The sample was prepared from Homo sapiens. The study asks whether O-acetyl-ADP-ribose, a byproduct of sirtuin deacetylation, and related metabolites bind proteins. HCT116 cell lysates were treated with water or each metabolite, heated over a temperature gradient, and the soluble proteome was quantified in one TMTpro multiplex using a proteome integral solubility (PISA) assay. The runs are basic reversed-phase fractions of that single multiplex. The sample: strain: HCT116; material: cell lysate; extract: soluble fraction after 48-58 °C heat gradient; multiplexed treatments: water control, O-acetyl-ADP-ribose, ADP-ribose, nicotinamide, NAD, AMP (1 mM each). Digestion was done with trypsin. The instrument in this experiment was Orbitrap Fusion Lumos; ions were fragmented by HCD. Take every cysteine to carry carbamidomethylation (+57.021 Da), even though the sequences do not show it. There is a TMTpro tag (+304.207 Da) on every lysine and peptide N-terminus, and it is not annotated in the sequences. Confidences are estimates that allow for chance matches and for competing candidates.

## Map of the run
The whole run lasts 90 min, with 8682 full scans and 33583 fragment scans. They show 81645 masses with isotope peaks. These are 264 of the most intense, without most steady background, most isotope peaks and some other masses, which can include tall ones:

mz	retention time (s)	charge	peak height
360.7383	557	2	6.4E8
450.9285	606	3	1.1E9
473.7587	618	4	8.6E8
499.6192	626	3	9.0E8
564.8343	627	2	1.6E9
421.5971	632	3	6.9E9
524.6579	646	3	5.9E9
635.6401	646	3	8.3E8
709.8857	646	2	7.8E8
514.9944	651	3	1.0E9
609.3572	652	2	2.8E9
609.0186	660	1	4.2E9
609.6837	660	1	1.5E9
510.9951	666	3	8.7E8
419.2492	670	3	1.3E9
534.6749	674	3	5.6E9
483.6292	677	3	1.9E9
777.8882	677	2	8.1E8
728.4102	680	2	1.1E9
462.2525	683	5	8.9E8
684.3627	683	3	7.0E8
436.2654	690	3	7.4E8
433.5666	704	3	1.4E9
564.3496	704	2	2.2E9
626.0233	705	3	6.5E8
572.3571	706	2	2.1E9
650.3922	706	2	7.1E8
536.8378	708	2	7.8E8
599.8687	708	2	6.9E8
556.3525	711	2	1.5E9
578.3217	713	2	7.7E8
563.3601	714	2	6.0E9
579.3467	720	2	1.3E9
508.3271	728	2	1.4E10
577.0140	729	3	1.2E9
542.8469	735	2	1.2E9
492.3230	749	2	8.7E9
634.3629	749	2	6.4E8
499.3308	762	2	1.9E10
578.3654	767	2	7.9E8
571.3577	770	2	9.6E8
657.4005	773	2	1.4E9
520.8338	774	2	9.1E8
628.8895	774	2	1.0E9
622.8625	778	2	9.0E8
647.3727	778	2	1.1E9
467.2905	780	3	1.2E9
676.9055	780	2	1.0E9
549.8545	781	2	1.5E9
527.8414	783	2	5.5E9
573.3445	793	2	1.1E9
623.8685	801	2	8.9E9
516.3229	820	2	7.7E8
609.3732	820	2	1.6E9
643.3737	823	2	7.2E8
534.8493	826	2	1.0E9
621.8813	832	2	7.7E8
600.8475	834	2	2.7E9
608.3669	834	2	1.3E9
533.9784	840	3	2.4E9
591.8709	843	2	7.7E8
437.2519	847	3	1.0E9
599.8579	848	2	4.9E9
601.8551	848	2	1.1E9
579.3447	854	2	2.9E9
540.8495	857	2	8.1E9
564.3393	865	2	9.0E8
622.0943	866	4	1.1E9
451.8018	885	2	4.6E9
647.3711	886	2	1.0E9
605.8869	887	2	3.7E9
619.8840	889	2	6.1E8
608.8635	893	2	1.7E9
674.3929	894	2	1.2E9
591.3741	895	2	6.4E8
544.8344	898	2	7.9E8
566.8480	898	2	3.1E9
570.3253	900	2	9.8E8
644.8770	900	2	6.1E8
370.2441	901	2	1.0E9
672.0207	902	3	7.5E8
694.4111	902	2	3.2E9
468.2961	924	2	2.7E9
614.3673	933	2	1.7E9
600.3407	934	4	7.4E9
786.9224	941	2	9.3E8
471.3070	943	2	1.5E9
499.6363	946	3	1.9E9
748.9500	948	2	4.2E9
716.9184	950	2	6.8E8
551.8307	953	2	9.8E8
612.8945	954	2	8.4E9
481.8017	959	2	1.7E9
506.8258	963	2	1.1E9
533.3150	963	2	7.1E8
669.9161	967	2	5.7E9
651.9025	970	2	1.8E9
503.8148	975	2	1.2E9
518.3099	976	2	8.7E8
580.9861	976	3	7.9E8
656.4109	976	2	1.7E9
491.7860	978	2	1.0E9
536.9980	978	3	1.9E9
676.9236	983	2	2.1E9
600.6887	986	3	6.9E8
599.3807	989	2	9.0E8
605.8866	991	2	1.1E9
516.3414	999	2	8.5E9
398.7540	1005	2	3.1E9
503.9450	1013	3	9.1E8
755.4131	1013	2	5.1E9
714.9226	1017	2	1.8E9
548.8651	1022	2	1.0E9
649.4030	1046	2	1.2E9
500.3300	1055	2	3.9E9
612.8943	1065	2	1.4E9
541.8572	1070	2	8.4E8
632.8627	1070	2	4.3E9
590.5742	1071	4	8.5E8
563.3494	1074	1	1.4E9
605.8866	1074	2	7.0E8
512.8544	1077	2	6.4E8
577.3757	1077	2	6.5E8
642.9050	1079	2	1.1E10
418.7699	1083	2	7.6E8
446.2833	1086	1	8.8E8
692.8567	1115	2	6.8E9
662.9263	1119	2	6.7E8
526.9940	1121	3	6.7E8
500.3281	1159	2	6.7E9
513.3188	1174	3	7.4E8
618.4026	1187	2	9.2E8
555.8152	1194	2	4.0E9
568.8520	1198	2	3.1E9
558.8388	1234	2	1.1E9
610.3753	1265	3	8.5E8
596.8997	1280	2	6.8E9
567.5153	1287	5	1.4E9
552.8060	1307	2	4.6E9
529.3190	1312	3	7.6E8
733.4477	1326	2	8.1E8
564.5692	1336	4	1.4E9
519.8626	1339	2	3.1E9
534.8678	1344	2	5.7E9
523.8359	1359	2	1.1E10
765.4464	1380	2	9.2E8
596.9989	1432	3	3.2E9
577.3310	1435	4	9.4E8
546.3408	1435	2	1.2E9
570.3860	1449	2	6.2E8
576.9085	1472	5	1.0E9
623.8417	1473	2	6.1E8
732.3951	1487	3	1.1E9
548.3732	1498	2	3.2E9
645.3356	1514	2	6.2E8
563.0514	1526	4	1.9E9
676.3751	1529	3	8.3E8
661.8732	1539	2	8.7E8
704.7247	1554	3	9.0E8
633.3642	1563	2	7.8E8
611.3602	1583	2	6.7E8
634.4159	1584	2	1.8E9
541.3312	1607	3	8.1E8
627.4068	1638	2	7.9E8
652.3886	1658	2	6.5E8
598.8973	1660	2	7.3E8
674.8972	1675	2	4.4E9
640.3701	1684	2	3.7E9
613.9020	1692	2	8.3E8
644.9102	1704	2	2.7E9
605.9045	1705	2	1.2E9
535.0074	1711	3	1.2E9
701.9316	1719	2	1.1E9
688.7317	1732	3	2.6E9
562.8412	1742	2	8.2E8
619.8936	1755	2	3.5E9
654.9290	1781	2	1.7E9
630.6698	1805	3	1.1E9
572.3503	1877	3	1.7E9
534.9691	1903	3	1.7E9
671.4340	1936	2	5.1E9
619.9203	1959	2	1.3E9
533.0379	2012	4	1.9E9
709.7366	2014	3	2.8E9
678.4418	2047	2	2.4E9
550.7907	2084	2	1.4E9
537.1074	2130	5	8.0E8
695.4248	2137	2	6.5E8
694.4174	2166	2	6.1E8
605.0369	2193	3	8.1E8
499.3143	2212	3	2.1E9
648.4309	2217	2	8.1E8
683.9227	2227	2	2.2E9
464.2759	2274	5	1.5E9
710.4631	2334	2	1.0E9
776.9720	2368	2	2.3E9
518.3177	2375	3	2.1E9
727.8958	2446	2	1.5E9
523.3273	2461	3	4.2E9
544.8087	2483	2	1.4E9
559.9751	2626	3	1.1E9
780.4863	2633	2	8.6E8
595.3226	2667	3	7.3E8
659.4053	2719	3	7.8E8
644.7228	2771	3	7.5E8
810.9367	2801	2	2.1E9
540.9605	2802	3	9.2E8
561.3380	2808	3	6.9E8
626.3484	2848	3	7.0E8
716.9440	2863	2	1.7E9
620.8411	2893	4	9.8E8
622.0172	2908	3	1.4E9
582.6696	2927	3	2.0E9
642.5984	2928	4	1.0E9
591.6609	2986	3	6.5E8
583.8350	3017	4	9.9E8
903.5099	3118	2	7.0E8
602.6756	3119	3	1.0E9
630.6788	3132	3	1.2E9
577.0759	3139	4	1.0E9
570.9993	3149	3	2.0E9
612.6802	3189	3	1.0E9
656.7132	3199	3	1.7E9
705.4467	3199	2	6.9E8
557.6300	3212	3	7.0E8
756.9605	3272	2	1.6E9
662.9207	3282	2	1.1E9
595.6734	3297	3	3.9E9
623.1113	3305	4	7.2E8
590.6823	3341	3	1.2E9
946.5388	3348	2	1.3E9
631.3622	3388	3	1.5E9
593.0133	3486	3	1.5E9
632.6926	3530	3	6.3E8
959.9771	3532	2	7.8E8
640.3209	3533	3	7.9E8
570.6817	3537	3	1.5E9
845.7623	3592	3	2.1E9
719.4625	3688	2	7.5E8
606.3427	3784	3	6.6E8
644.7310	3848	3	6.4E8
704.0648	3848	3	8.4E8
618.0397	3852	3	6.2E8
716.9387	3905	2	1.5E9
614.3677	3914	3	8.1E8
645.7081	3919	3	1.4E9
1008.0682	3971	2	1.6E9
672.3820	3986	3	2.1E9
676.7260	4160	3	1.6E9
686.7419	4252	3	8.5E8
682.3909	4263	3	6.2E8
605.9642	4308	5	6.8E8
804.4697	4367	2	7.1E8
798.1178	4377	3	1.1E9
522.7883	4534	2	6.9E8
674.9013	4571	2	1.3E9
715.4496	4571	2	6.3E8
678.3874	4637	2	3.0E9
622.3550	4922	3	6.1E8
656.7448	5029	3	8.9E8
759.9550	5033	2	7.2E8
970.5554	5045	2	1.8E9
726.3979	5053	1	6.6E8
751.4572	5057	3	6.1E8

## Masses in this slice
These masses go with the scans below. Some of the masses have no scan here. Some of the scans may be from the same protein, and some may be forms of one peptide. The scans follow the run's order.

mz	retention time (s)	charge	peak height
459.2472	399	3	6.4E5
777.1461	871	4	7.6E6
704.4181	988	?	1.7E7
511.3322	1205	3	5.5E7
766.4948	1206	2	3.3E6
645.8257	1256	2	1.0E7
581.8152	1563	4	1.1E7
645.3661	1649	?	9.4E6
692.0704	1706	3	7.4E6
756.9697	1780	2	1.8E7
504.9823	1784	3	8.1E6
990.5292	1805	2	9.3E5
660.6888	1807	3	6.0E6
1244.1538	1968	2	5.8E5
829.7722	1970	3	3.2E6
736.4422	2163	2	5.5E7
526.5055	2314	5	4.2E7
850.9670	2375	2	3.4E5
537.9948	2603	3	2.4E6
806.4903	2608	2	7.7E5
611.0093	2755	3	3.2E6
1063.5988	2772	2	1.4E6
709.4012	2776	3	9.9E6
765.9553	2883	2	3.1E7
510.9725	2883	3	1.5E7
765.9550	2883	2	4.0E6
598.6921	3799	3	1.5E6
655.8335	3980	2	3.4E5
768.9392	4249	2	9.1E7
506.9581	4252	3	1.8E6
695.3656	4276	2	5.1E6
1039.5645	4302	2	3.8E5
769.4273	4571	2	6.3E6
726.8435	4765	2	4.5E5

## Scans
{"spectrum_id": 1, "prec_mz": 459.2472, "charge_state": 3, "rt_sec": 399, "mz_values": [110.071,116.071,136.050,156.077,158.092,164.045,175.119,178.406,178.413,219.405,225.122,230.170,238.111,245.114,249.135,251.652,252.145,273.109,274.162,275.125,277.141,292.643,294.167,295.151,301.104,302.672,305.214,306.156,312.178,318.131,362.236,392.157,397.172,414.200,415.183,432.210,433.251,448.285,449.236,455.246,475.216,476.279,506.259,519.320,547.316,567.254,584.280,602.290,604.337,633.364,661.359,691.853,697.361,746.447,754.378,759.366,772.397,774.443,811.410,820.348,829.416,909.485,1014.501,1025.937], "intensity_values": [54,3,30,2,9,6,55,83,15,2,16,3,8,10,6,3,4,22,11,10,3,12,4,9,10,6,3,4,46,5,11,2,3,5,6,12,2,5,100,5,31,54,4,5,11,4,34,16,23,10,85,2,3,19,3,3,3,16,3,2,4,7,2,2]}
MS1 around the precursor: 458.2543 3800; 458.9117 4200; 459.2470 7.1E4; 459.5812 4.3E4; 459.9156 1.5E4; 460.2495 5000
Best hit: GNAGGLH[Oxidation]HHR
ID confidence: 90%
Alternative assignments: -
Assignments: [(110.071, "immonium H"), (158.092, "y1-NH3+"), (175.119, "y1+"), (225.122, "y3++"), (275.125, "HH internal"), (294.167, "y2-H2O+"), (295.151, "y2-NH3+"), (305.214, "tag ion"), (312.178, "y2+"), (362.236, "b1+"), (432.210, "y3-NH3+"), (448.285, "a2+"), (449.236, "y3+"), (455.246, "b7-H2O++"), (476.279, "b2+"), (519.320, "a3+"), (547.316, "b3+"), (584.280, "y4-H2O+"), (602.290, "y4+"), (604.337, "b4+"), (633.364, "a5+"), (661.359, "b5+"), (746.447, "a6+"), (772.397, "y6+"), (774.443, "b6+"), (829.416, "y7+"), (909.485, "b7-H2O+"), (1014.501, "y9+")]

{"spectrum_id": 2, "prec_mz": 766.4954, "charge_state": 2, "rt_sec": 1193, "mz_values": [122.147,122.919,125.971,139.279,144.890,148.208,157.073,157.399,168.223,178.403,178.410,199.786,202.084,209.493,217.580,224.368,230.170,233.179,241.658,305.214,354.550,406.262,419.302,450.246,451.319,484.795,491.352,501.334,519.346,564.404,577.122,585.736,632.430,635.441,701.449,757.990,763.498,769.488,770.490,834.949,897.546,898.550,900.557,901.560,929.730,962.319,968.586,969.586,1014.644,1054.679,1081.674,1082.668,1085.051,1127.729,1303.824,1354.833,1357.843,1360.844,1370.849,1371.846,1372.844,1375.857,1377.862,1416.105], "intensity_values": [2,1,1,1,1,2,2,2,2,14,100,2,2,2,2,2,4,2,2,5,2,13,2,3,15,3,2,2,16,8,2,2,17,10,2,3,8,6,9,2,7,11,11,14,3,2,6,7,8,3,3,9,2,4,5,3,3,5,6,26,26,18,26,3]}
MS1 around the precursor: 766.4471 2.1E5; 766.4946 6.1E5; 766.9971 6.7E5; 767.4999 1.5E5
Best hit: TIIHQAIK
ID confidence: 99%
Alternative assignments: -
Assignments: [(305.214, "tag ion"), (406.262, "b1+"), (450.246, "IHQA internal"), (451.319, "y1+"), (484.795, "b6++"), (491.352, "a2+"), (501.334, "b2-H2O+"), (519.346, "b2+"), (564.404, "y2+"), (632.430, "b3+"), (635.441, "y3+"), (763.498, "y4+"), (769.488, "b4+"), (897.546, "b5+"), (900.557, "y5+"), (968.586, "b6+"), (969.586, "b6+ isotope"), (1081.674, "b7+")]

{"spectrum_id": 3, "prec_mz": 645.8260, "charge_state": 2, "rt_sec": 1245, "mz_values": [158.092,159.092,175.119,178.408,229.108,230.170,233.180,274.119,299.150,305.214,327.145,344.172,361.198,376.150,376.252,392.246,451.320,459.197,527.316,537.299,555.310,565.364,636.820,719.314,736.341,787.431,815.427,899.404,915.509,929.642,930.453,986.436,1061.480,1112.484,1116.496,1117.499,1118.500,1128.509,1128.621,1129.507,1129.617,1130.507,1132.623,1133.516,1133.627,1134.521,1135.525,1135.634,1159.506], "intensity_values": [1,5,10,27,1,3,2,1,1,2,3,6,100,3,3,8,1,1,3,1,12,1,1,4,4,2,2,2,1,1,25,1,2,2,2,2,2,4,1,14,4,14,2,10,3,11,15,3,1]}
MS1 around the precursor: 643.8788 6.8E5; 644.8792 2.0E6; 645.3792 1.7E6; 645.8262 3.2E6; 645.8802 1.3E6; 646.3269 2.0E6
Best hit: SYPYDWR
ID confidence: 98%
Alternative assignments: -
Assignments: [(158.092, "y1-NH3+"), (159.092, "immonium W"), (175.119, "y1+"), (305.214, "tag ion"), (344.172, "y2-NH3+"), (361.198, "y2+"), (376.150, "PYD internal"), (392.246, "b1+"), (459.197, "y3-NH3+"), (527.316, "a2+"), (537.299, "b2-H2O+"), (555.310, "b2+"), (636.820, "p-H2O++"), (719.314, "y5-NH3+"), (736.341, "y5+"), (787.431, "a4+"), (815.427, "b4+"), (899.404, "y6+"), (930.453, "b5+")]

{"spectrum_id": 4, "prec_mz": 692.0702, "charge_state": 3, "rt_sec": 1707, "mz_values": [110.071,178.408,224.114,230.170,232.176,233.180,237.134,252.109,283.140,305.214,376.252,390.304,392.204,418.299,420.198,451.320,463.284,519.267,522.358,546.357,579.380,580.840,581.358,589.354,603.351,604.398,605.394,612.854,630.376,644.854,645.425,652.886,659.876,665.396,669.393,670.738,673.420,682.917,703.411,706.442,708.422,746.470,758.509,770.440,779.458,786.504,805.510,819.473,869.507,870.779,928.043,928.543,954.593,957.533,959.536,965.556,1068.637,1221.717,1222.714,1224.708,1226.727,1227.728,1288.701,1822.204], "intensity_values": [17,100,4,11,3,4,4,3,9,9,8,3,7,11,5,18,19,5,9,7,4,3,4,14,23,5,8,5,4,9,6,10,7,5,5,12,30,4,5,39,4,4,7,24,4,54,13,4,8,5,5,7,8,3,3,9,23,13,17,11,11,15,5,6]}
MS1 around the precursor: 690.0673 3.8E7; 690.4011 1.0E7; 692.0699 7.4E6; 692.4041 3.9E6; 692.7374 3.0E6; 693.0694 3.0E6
Best hit: ASPLLPANHVTM[Oxidation]AK
ID confidence: 99%
Alternative assignments: -
Assignments: [(110.071, "immonium H"), (283.140, "PAN internal"), (305.214, "tag ion"), (376.252, "b1+"), (420.198, "PANH internal"), (451.320, "y1+"), (463.284, "b2+"), (519.267, "PANHV internal"), (522.358, "y2+"), (603.351, "b9++"), (605.394, "y3-CH4SO+"), (612.854, "y9-CH4SO++"), (644.854, "y9++"), (645.425, "a4+"), (652.886, "b10++"), (669.393, "y3+"), (670.738, "p-CH4SO+++"), (673.420, "b4+"), (703.411, "b11++"), (706.442, "y4-CH4SO+"), (758.509, "a5+"), (770.440, "y4+"), (786.504, "b5+"), (805.510, "y5-CH4SO+"), (869.507, "y5+"), (954.593, "b7+"), (1068.637, "b8+"), (1224.708, "y9-CH4SO+"), (1288.701, "y9+")]

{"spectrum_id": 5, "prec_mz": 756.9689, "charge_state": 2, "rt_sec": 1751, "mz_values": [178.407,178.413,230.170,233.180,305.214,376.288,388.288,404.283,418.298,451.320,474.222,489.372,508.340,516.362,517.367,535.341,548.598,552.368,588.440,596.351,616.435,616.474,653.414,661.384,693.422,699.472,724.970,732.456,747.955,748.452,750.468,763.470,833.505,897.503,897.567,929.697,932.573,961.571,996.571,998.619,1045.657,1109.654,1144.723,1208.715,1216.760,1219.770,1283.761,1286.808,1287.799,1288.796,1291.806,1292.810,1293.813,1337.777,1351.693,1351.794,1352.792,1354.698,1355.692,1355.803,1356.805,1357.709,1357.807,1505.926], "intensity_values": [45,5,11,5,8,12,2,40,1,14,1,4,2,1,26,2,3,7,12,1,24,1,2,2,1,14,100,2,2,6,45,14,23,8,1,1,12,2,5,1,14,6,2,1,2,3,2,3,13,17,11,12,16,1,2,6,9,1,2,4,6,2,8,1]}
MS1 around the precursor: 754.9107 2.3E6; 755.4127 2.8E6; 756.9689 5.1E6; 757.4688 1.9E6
Best hit: VIVM[Oxidation]PTTK
ID confidence: 99%
Alternative assignments: -
Assignments: [(305.214, "tag ion"), (376.288, "a1+"), (404.283, "b1+"), (451.320, "y1+"), (489.372, "a2+"), (517.367, "b2+"), (535.341, "y2-NH3+"), (552.368, "y2+"), (588.440, "a3+"), (616.435, "b3+"), (653.414, "y3+"), (699.472, "b4-CH4SO+"), (724.970, "p-CH4SO++"), (732.456, "y4-H2O+"), (748.452, "p-NH3++"), (750.468, "y4+"), (763.470, "b4+"), (833.505, "y5-CH4SO+"), (897.503, "y5+"), (897.567, "b6-CH4SO+"), (932.573, "y6-CH4SO+"), (961.571, "b6+"), (996.571, "y6+"), (998.619, "b7-CH4SO+"), (1045.657, "y7-CH4SO+"), (1109.654, "y7+")]

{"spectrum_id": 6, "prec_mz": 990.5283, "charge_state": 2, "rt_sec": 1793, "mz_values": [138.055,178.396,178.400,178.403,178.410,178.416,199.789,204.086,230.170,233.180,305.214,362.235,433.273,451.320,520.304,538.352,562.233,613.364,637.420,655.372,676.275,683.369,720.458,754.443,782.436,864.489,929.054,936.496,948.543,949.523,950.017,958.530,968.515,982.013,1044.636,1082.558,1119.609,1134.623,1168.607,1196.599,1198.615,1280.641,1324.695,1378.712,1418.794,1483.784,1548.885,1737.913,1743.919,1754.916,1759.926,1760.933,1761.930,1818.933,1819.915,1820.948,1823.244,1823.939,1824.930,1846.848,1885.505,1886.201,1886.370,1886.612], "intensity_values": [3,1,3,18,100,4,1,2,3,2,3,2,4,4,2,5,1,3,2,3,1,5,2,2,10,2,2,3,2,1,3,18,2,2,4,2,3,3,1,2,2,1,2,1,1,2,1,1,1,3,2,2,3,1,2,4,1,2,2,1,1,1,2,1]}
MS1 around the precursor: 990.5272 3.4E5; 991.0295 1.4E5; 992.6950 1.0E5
Best hit: QSYVWNNM[Oxidation]VSK
ID confidence: 99%
Alternative assignments: -
Assignments: [(305.214, "tag ion"), (433.273, "b1+"), (451.320, "y1+"), (520.304, "b2+"), (538.352, "y2+"), (637.420, "y3+"), (655.372, "a3+"), (683.369, "b3+"), (720.458, "y4-CH4SO+"), (754.443, "a4+"), (782.436, "b4+"), (948.543, "y6-CH4SO+"), (958.530, "p-CH4SO++"), (968.515, "b5+"), (982.013, "p-NH3++"), (1082.558, "b6+"), (1134.623, "y7-CH4SO+"), (1168.607, "a7+"), (1196.599, "b7+"), (1198.615, "y7+"), (1378.712, "b9-CH4SO+"), (1483.784, "y10-CH4SO+")]

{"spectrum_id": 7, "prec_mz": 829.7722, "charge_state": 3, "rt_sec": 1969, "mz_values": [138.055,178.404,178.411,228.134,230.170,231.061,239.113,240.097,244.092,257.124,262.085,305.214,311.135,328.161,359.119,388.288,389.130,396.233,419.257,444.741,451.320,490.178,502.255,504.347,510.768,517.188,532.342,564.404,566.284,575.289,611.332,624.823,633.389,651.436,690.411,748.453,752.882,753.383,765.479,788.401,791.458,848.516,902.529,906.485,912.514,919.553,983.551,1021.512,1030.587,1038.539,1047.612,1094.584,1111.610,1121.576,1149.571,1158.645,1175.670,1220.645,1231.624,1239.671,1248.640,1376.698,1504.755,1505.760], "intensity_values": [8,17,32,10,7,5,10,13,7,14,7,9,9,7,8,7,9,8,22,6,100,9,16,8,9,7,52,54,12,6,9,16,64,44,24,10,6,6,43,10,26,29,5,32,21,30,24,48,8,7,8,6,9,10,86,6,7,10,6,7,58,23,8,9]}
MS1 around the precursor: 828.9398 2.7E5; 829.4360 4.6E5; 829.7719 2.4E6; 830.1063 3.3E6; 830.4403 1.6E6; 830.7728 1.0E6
Best hit: NITGTDDQVQQAM[Oxidation]NSLK
ID confidence: 99%
Alternative assignments: -
Assignments: [(228.134, "QV internal"), (231.061, "DD internal"), (244.092, "DQ internal"), (257.124, "QQ internal"), (262.085, "M[Oxidation]N internal"), (305.214, "tag ion"), (328.161, "QQA internal"), (359.119, "DDQ internal"), (389.130, "GTDD internal"), (419.257, "b1+"), (451.320, "y1+"), (504.347, "a2+"), (532.342, "b2+"), (564.404, "y2+"), (611.332, "y8-H2O++"), (633.389, "b3+"), (651.436, "y3+"), (690.411, "b4+"), (748.453, "y4-NH3+"), (765.479, "y4+"), (791.458, "b5+"), (848.516, "y5-CH4SO+"), (906.485, "b6+"), (912.514, "y5+"), (919.553, "y6-CH4SO+"), (983.551, "y6+"), (1021.512, "b7+"), (1047.612, "y7-CH4SO+"), (1094.584, "y7-NH3+"), (1111.610, "y7+"), (1121.576, "a8+"), (1149.571, "b8+"), (1175.670, "y8-CH4SO+"), (1220.645, "a9+"), (1239.671, "y8+"), (1248.640, "b9+"), (1376.698, "b10+"), (1504.755, "b11+"), (1505.760, "b11+ isotope")]

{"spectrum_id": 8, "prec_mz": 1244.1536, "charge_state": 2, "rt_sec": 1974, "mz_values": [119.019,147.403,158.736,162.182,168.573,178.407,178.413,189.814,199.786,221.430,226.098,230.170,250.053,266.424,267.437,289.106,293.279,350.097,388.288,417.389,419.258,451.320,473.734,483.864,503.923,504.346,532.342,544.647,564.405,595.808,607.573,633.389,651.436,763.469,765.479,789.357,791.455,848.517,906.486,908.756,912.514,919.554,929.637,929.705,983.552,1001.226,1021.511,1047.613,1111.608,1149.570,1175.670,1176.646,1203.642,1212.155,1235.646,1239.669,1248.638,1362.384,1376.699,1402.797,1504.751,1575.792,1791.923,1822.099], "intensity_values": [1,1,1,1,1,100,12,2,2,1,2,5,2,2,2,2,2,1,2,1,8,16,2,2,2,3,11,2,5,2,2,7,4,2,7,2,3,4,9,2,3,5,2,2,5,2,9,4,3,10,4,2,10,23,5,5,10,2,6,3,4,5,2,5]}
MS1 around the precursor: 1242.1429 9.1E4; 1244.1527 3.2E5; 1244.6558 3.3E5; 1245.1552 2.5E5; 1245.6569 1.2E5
Same neutral mass as scan 7, at another charge and at about the same time. Shared peaks include that scan's y1+, y2+, y3+, y4+, y5+, y6+, y7+ and y8+.
Best hit: NITGTDDQVQQAM[Oxidation]NSLK
ID confidence: 99%
Alternative assignments: -
Assignments: [(419.258, "b1+"), (451.320, "y1+"), (504.346, "a2+"), (532.342, "b2+"), (564.405, "y2+"), (633.389, "b3+"), (651.436, "y3+"), (763.469, "a5+"), (765.479, "y4+"), (791.455, "b5+"), (848.517, "y5-CH4SO+"), (906.486, "b6+"), (912.514, "y5+"), (919.554, "y6-CH4SO+"), (983.552, "y6+"), (1021.511, "b7+"), (1047.613, "y7-CH4SO+"), (1111.608, "y7+"), (1149.570, "b8+"), (1175.670, "y8-CH4SO+"), (1212.155, "p-CH4SO++"), (1235.646, "p-NH3++"), (1239.669, "y8+"), (1248.638, "b9+"), (1376.699, "b10+"), (1402.797, "y10-CH4SO+"), (1504.751, "b11+"), (1575.792, "b12+")]

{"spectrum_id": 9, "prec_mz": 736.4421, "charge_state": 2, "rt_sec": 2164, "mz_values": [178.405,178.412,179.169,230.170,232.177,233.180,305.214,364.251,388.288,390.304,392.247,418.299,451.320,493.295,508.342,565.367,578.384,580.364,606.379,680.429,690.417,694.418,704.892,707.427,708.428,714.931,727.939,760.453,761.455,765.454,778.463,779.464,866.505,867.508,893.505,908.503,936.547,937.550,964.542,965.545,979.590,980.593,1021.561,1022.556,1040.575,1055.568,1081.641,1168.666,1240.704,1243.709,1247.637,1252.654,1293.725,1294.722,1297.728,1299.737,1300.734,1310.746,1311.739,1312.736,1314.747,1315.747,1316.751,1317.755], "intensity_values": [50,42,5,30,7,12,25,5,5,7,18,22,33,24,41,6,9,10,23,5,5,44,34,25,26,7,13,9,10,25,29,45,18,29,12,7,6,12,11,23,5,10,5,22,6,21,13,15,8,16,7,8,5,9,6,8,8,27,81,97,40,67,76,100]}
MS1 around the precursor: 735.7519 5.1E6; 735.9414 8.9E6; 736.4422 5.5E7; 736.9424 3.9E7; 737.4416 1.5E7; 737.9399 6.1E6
Best hit: STITAWGK
ID confidence: 99%
Alternative assignments: -
Assignments: [(305.214, "tag ion"), (364.251, "a1+"), (392.247, "b1+"), (451.320, "y1+"), (493.295, "b2+"), (508.342, "y2+"), (578.384, "a3+"), (606.379, "b3+"), (694.418, "y3+"), (707.427, "b4+"), (760.453, "b5-H2O+"), (765.454, "y4+"), (778.463, "b5+"), (866.505, "y5+"), (936.547, "a6+"), (964.542, "b6+"), (979.590, "y6+"), (1021.561, "b7+")]

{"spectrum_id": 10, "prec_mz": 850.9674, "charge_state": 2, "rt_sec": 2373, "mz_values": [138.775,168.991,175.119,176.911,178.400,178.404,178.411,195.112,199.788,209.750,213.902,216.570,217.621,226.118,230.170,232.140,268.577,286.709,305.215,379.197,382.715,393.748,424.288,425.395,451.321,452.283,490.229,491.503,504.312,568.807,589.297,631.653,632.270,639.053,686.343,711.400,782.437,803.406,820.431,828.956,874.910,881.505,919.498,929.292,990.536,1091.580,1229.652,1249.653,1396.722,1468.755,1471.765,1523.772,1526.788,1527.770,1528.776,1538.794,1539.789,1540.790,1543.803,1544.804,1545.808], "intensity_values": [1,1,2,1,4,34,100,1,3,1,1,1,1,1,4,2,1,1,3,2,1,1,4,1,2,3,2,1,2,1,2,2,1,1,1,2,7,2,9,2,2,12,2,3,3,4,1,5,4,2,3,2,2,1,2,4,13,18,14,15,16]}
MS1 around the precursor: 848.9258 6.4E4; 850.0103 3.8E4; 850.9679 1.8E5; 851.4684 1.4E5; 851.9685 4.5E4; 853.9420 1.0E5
Best hit: FGTTAVPTYQVGR
ID confidence: 99%
Alternative assignments: -
Assignments: [(175.119, "y1+"), (232.140, "y2+"), (305.215, "tag ion"), (424.288, "a1+"), (452.283, "b1+"), (711.400, "b4+"), (782.437, "b5+"), (803.406, "y7-NH3+"), (820.431, "y7+"), (881.505, "b6+"), (919.498, "y8+"), (990.536, "y9+"), (1091.580, "y10+"), (1249.653, "y12+")]

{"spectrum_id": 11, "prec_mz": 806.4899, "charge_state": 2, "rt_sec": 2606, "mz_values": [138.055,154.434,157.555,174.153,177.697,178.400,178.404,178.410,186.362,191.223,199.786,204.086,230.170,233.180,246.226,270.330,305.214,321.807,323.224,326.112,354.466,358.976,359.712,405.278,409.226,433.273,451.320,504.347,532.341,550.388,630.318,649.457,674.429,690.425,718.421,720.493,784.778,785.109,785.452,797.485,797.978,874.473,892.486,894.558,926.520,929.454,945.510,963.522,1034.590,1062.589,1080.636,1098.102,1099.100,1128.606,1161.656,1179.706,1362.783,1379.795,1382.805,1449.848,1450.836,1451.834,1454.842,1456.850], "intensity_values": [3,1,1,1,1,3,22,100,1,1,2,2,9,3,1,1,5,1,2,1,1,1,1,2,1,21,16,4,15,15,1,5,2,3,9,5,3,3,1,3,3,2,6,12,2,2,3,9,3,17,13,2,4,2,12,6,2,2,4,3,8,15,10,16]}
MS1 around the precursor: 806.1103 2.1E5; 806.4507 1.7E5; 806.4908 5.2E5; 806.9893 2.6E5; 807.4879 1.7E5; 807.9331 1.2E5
Best hit: QVWSSAVVK
ID confidence: 99%
Alternative assignments: -
Assignments: [(305.214, "tag ion"), (405.278, "a1+"), (433.273, "b1+"), (451.320, "y1+"), (504.347, "a2+"), (532.341, "b2+"), (550.388, "y2+"), (649.457, "y3+"), (690.425, "a3+"), (718.421, "b3+"), (720.493, "y4+"), (797.485, "p-H2O++"), (797.978, "p-NH3++"), (874.473, "b5-H2O+"), (892.486, "b5+"), (894.558, "y6+"), (945.510, "b6-H2O+"), (963.522, "b6+"), (1034.590, "a7+"), (1062.589, "b7+"), (1080.636, "y7+"), (1161.656, "b8+"), (1179.706, "y8+")]

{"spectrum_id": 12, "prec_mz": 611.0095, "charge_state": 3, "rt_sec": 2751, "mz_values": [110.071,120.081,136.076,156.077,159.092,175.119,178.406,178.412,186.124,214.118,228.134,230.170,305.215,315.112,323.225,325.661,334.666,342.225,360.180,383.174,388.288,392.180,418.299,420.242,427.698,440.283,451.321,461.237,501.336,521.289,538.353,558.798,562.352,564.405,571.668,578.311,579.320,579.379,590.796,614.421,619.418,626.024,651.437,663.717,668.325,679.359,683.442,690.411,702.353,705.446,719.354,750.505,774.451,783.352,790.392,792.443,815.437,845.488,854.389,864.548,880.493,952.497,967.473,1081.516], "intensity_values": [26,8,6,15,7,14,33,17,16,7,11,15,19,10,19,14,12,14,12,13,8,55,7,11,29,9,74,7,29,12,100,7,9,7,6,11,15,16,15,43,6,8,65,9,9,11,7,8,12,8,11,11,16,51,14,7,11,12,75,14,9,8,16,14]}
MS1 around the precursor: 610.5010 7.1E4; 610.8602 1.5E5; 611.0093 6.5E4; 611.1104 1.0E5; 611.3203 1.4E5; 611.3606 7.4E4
Best hit: DTM[Oxidation]DAINVLSK
ID confidence: 99%
Alternative assignments: -
Assignments: [(305.215, "tag ion"), (420.242, "b1+"), (451.321, "y1+"), (521.289, "b2+"), (538.353, "y2+"), (651.437, "y3+"), (668.325, "b3+"), (719.354, "b4-CH4SO+"), (750.505, "y4+"), (783.352, "b4+"), (790.392, "b5-CH4SO+"), (854.389, "b5+"), (864.548, "y5+"), (967.473, "b6+"), (1081.516, "b7+")]

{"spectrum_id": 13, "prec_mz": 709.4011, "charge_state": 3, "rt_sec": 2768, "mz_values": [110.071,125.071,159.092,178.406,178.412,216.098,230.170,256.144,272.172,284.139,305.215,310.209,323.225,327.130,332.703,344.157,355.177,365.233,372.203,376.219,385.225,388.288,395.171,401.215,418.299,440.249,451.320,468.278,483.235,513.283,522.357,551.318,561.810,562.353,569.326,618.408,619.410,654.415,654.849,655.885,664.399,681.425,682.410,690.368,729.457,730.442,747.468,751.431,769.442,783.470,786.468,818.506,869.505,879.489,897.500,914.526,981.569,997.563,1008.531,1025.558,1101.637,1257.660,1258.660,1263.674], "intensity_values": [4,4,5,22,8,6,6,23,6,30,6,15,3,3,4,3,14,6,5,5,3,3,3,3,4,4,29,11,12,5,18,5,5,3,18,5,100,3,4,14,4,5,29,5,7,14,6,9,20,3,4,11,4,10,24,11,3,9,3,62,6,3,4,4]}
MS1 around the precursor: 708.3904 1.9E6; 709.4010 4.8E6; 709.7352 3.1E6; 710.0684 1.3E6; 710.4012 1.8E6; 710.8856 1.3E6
Best hit: YTLSQQPWAQPAK
ID confidence: 99%
Alternative assignments: -
Assignments: [(159.092, "immonium W"), (216.098, "SQ internal"), (256.144, "PW-CO internal"), (284.139, "PW internal"), (305.215, "tag ion"), (310.209, "y3++"), (344.157, "SQQ internal"), (355.177, "PWA internal"), (451.320, "y1+"), (468.278, "b1+"), (483.235, "QPWA internal"), (522.357, "y2+"), (551.318, "y7++"), (569.326, "b2+"), (619.410, "y3+"), (654.415, "a3+"), (664.399, "b3-H2O+"), (682.410, "b3+"), (729.457, "y4-H2O+"), (730.442, "y4-NH3+"), (747.468, "y4+"), (751.431, "b4-H2O+"), (769.442, "b4+"), (818.506, "y5+"), (869.505, "a5+"), (879.489, "b5-H2O+"), (897.500, "b5+"), (997.563, "a6+"), (1008.531, "b6-NH3+"), (1025.558, "b6+"), (1101.637, "y7+")]

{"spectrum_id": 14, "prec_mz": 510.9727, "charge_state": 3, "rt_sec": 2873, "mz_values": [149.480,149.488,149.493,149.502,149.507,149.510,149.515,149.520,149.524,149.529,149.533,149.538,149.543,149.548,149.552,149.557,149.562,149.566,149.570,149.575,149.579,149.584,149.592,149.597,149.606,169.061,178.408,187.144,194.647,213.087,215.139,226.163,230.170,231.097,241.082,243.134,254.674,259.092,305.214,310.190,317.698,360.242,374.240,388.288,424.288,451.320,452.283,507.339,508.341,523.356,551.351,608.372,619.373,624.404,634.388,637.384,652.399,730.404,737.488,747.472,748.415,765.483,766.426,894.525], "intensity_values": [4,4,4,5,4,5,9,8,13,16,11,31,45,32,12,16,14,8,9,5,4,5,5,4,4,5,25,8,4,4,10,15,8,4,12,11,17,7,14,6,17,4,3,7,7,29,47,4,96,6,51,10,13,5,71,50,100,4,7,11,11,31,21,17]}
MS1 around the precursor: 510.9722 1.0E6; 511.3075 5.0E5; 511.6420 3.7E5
Best hit: FVTLEEGK
ID confidence: 99%
Alternative assignments: -
Assignments: [(187.144, "TL-CO internal"), (215.139, "TL internal"), (226.163, "y1++"), (231.097, "EE-CO internal"), (241.082, "EE-H2O internal"), (243.134, "LE internal"), (254.674, "y2++"), (259.092, "EE internal"), (305.214, "tag ion"), (310.190, "y3-H2O++"), (424.288, "a1+"), (451.320, "y1+"), (452.283, "b1+"), (508.341, "y2+"), (523.356, "a2+"), (551.351, "b2+"), (619.373, "y3-H2O+"), (624.404, "a3+"), (634.388, "b3-H2O+"), (637.384, "y3+"), (652.399, "b3+"), (737.488, "a4+"), (747.472, "b4-H2O+"), (748.415, "y4-H2O+"), (765.483, "b4+"), (766.426, "y4+"), (894.525, "b5+")]

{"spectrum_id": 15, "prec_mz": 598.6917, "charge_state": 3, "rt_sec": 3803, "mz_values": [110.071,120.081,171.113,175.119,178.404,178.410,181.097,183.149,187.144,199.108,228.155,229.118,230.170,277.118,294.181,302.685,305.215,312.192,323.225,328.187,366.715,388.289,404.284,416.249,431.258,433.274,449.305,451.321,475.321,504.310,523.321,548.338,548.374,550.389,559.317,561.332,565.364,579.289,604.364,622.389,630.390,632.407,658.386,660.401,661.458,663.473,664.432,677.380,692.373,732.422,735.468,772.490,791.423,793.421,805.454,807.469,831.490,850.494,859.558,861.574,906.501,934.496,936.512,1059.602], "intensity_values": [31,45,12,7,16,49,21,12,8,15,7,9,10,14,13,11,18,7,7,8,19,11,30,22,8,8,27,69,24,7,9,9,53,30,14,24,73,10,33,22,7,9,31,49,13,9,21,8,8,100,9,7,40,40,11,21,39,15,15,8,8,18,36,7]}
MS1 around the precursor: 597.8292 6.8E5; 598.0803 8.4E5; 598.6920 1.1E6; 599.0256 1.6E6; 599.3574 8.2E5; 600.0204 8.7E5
Best hit: VAEQVLN[Deamidated]AVNK
ID confidence: 99%
Alternative assignments: -
Assignments: [(305.215, "tag ion"), (328.187, "VLN[Deamidated] internal"), (404.284, "b1+"), (451.321, "y1+"), (475.321, "b2+"), (548.338, "y2-NH3+"), (565.364, "y2+"), (604.364, "b3+"), (664.432, "y3+"), (732.422, "b4+"), (735.468, "y4+"), (831.490, "b5+"), (850.494, "y5+"), (1059.602, "b7+")]

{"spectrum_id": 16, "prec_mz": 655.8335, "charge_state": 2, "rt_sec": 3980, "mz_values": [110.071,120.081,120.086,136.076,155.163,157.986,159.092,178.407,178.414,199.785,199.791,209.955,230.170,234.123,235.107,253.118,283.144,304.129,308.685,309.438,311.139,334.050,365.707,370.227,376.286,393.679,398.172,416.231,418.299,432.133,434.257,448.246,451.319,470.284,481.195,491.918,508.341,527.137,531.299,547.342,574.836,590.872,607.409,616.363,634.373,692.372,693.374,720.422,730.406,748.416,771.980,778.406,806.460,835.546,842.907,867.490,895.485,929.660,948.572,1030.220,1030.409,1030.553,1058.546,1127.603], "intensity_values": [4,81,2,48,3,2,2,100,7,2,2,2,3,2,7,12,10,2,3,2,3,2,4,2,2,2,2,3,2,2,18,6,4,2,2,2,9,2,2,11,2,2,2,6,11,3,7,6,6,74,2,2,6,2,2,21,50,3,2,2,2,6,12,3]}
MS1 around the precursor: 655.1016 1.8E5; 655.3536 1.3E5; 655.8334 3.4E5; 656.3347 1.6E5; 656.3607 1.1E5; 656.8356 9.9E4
Best hit: ELSNFYFS
ID confidence: 99%
Alternative assignments: -
Assignments: [(120.081, "immonium F"), (136.076, "immonium Y"), (235.107, "y2-H2O+"), (253.118, "y2+"), (283.144, "FY-CO internal"), (311.139, "FY internal"), (398.172, "y3-H2O+"), (434.257, "b1+"), (547.342, "b2+"), (616.363, "b3-H2O+"), (634.373, "b3+"), (720.422, "a4+"), (730.406, "b4-H2O+"), (748.416, "b4+"), (867.490, "a5+"), (895.485, "b5+"), (1030.553, "a6+"), (1058.546, "b6+")]

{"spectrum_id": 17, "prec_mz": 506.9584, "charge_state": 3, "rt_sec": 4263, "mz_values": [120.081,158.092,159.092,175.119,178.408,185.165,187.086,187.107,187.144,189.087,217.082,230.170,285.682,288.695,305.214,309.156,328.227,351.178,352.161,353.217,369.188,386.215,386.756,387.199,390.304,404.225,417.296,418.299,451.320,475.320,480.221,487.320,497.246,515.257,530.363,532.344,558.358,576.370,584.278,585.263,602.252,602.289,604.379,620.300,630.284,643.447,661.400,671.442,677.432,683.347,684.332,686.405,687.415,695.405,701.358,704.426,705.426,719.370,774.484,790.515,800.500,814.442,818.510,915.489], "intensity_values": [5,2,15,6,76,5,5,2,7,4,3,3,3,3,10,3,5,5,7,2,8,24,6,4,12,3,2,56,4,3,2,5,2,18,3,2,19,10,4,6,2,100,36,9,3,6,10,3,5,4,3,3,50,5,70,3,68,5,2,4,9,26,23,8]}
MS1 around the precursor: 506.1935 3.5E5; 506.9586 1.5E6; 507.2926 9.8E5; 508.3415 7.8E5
Best hit: LWTLVSE[Dehydrated]QTR
ID confidence: 50%
Alternative assignments: LWTLVSEQT[Dehydrated]R (35%)
The doubt is over which residue is modified.
Assignments, taking the likeliest candidate: [(158.092, "y1-NH3+"), (159.092, "immonium W"), (175.119, "y1+"), (187.107, "VS internal"), (305.214, "tag ion"), (351.178, "y6++"), (386.215, "y3-H2O+"), (387.199, "y3-NH3+"), (390.304, "a1+"), (404.225, "y3+"), (418.299, "b1+"), (497.246, "y4-H2O+"), (515.257, "y4+"), (584.278, "y5-H2O+"), (585.263, "y5-NH3+"), (602.289, "y5+"), (604.379, "b2+"), (677.432, "a3+"), (683.347, "y6-H2O+"), (684.332, "y6-NH3+"), (687.415, "b3-H2O+"), (701.358, "y6+"), (705.426, "b3+"), (790.515, "a4+"), (800.500, "b4-H2O+"), (814.442, "y7+"), (818.510, "b4+"), (915.489, "y8+")]

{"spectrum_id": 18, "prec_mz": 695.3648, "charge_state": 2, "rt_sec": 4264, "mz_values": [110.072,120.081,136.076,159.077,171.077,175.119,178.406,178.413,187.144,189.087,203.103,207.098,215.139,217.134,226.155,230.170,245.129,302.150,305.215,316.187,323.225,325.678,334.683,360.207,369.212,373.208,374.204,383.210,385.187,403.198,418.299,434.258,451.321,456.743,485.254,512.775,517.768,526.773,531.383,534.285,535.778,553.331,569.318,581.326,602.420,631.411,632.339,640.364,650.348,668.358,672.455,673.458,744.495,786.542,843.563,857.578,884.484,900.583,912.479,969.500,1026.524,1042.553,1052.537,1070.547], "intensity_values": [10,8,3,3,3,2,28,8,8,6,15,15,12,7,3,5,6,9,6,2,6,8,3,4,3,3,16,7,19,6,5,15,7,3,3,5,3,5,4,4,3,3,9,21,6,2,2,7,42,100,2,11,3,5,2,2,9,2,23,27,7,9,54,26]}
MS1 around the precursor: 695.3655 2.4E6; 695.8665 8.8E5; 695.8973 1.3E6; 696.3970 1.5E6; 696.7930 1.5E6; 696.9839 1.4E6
Best hit: EFSPFGTITS
ID confidence: 99%
Alternative assignments: -
Assignments: [(120.081, "immonium F"), (159.077, "GT internal"), (187.144, "TI-CO internal"), (189.087, "y2-H2O+"), (207.098, "y2+"), (215.139, "TI internal"), (217.134, "PF-CO internal"), (245.129, "PF internal"), (302.150, "PFG internal"), (305.215, "tag ion"), (316.187, "TIT internal"), (373.208, "GTIT internal"), (403.198, "PFGT internal"), (434.258, "b1+"), (553.331, "a2+"), (581.326, "b2+"), (640.364, "a3+"), (650.348, "b3-H2O+"), (668.358, "b3+"), (884.484, "a5+"), (912.479, "b5+"), (969.500, "b6+"), (1042.553, "a7+"), (1052.537, "b7-H2O+"), (1070.547, "b7+")]

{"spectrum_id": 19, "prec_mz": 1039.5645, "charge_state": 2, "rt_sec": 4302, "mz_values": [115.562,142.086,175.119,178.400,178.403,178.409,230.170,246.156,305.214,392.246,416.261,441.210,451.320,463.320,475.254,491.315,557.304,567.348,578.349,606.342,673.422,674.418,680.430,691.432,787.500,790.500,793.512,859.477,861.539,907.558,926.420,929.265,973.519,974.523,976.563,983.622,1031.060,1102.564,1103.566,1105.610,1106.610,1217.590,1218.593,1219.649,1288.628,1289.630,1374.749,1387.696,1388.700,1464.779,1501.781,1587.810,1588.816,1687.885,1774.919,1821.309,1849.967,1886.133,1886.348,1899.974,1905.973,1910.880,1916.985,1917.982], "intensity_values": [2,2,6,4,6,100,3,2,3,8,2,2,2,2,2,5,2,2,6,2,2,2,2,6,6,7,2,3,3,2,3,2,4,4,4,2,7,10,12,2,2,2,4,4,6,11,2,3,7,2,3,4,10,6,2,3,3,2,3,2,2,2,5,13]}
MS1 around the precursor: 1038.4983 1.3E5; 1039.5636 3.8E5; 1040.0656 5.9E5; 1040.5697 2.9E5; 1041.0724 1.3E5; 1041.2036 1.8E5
Best hit: SVSLVADENPFAQGALR
ID confidence: 99%
Alternative assignments: -
Assignments: [(175.119, "y1+"), (305.214, "tag ion"), (392.246, "b1+"), (416.261, "y4+"), (463.320, "a2+"), (491.315, "b2+"), (578.349, "b3+"), (673.422, "b4-H2O+"), (691.432, "b4+"), (790.500, "b5+"), (859.477, "y8+"), (861.539, "b6+"), (973.519, "y9+"), (974.523, "y9+ isotope"), (976.563, "b7+"), (1031.060, "p-NH3++"), (1102.564, "y10+"), (1103.566, "y10+ isotope"), (1105.610, "b8+"), (1106.610, "b8+ isotope"), (1217.590, "y11+"), (1219.649, "b9+"), (1288.628, "y12+"), (1387.696, "y13+"), (1587.810, "y15+")]

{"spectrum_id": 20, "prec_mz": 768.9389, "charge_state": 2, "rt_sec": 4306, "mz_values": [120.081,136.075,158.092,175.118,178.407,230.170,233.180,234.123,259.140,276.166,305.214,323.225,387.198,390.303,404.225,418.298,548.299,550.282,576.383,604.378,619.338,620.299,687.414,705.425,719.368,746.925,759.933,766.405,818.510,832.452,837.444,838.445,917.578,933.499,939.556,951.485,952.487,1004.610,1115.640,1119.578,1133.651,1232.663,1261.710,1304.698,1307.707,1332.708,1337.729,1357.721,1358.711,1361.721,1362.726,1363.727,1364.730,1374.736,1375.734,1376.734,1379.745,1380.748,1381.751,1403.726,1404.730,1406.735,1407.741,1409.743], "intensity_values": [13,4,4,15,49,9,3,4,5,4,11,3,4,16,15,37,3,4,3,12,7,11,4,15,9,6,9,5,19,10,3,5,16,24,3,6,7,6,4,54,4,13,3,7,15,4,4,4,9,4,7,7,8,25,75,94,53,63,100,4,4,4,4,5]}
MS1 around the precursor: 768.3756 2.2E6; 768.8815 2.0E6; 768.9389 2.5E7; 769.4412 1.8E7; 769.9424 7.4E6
Best hit: LWTLVSEQTR
ID confidence: 99%
Alternative assignments: -
Assignments: [(158.092, "y1-NH3+"), (175.118, "y1+"), (259.140, "y2-NH3+"), (276.166, "y2+"), (305.214, "tag ion"), (387.198, "y3-NH3+"), (390.303, "a1+"), (404.225, "y3+"), (418.298, "b1+"), (576.383, "a2+"), (604.378, "b2+"), (620.299, "y5+"), (687.414, "b3-H2O+"), (705.425, "b3+"), (719.368, "y6+"), (759.933, "p-H2O++"), (818.510, "b4+"), (832.452, "y7+"), (917.578, "b5+"), (933.499, "y8+"), (1004.610, "b6+"), (1115.640, "b7-H2O+"), (1119.578, "y9+"), (1133.651, "b7+"), (1261.710, "b8+")]

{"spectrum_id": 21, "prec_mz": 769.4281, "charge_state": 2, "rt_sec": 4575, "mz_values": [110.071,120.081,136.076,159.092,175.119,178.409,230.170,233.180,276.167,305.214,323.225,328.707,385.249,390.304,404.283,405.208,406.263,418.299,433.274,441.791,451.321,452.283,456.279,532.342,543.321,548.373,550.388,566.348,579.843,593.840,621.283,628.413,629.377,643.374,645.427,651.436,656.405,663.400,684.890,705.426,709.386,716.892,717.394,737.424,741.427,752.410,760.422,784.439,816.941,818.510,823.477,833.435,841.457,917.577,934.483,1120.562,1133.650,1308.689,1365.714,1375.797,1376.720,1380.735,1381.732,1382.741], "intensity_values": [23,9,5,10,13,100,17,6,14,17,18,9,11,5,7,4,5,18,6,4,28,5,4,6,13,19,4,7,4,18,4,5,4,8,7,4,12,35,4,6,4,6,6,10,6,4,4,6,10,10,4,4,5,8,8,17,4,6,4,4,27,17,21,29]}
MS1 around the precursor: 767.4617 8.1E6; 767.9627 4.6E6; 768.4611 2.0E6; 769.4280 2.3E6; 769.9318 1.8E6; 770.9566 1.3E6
Against scan 20, the neutral mass is about 0.98 Da heavier. Shared peaks include scan 20's b1+, b3+, b4+, b5+, b7+, y1+ and y2+. Moved by the same mass: that scan's y3+ to 405.208, y5+ to 621.283, y7+ to 833.435, y8+ to 934.483, y9+ to 1120.562.
Best hit: LWTLVSEQ[Deamidated]TR
ID confidence: 99%
Alternative assignments: -
Assignments: [(159.092, "immonium W"), (175.119, "y1+"), (276.167, "y2+"), (305.214, "tag ion"), (390.304, "a1+"), (405.208, "y3+"), (418.299, "b1+"), (621.283, "y5+"), (705.426, "b3+"), (760.422, "p-H2O++"), (818.510, "b4+"), (833.435, "y7+"), (917.577, "b5+"), (934.483, "y8+"), (1120.562, "y9+"), (1133.650, "b7+")]

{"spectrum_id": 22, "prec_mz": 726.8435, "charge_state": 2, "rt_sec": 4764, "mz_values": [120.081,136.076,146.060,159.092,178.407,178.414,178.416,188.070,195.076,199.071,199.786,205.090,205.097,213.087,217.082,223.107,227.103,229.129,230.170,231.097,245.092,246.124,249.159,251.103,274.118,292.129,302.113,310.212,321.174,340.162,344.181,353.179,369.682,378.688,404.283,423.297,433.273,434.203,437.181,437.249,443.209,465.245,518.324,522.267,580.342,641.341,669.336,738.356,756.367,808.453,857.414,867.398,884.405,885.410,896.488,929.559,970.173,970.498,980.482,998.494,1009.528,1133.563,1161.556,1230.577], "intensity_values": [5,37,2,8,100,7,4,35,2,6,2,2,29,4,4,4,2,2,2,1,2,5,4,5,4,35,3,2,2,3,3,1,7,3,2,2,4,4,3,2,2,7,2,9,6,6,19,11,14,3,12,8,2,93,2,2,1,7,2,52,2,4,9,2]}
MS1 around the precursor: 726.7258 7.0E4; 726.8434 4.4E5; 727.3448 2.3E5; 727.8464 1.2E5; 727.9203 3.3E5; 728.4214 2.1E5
Best hit: CGFSELYSW
ID confidence: 99%
Alternative assignments: -
Assignments: [(120.081, "immonium F"), (136.076, "immonium Y"), (159.092, "immonium W"), (199.071, "SE-H2O internal"), (205.097, "y1+"), (217.082, "SE internal"), (223.107, "YS-CO internal"), (251.103, "YS internal"), (274.118, "y2-H2O+"), (292.129, "y2+"), (437.181, "y3-H2O+"), (437.249, "a1+"), (465.245, "b1+"), (522.267, "b2+"), (641.341, "a3+"), (669.336, "b3+"), (738.356, "b4-H2O+"), (756.367, "b4+"), (857.414, "a5+"), (867.398, "b5-H2O+"), (885.410, "b5+"), (970.498, "a6+"), (980.482, "b6-H2O+"), (998.494, "b6+"), (1133.563, "a7+"), (1161.556, "b7+"), (1230.577, "b8-H2O+")]

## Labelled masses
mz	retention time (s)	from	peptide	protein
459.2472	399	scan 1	GNAGGLH[Oxidation]HHR	RPL27A
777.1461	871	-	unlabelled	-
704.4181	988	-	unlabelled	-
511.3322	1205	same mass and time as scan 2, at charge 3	TIIHQAIK	PUS7
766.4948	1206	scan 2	TIIHQAIK	PUS7
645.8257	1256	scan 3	SYPYDWR	IARS2
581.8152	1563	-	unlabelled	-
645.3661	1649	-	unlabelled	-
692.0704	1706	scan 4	ASPLLPANHVTM[Oxidation]AK	IARS2
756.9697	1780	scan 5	VIVM[Oxidation]PTTK	IARS2
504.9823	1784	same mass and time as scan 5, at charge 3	VIVM[Oxidation]PTTK	IARS2
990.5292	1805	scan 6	QSYVWNNM[Oxidation]VSK	PUS7
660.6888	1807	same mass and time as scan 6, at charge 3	QSYVWNNM[Oxidation]VSK	PUS7
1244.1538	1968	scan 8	NITGTDDQVQQAM[Oxidation]NSLK	PUS7
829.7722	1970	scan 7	NITGTDDQVQQAM[Oxidation]NSLK	PUS7
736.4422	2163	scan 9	STITAWGK	NAMPT
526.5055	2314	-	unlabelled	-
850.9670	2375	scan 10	FGTTAVPTYQVGR	PUS7
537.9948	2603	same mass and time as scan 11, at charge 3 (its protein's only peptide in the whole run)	QVWSSAVVK	COG1 (rests on one peptide)
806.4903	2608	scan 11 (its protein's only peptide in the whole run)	QVWSSAVVK	COG1 (rests on one peptide)
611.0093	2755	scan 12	DTM[Oxidation]DAINVLSK	PUS7
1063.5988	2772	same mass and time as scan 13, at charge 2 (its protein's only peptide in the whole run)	YTLSQQPWAQPAK	COG3 (rests on one peptide)
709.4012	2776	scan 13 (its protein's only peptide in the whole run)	YTLSQQPWAQPAK	COG3 (rests on one peptide)
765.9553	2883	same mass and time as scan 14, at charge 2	FVTLEEGK	NAMPT
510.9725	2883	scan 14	FVTLEEGK	NAMPT
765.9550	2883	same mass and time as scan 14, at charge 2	FVTLEEGK	NAMPT
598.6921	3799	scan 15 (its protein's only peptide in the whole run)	VAEQVLN[Deamidated]AVNK	SCPEP1 (rests on one peptide)
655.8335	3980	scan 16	ELSNFYFS	IARS2
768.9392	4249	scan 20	LWTLVSEQTR	RPL27A
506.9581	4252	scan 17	LWTLVSE[Dehydrated]QTR (site uncertain)	RPL27A
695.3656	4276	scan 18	EFSPFGTITS	PABPC1
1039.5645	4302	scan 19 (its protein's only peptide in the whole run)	SVSLVADENPFAQGALR	GSN of Bos taurus, a contaminant (rests on one peptide)
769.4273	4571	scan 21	LWTLVSEQ[Deamidated]TR	RPL27A
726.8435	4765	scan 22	CGFSELYSW	IARS2

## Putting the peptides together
- Scans 1, 17, 20 and 21: 2 peptides of Large ribosomal subunit protein uL15 (RPL27A, P46776). These scans cover residues 33-42 and 78-87 of its 148 residues.
- Scans 2, 6, 7, 8, 10 and 12: 5 peptides of Pseudouridylate synthase 7 homolog (PUS7, Q96PZ0). These scans cover residues 205-212, 268-278, 351-367, 380-392 and 480-490 of its 661 residues.
- Scans 3, 4, 5, 16 and 22: 5 peptides of Isoleucine--tRNA ligase, mitochondrial (IARS2, Q9NSE4). These scans cover residues 91-99, 373-386, 462-468, 793-800 and 977-984 of its 1012 residues.
- Scans 9 and 14: 2 peptides of Nicotinamide phosphoribosyltransferase (NAMPT, P43490). These scans cover residues 248-255 and 440-447 of its 491 residues.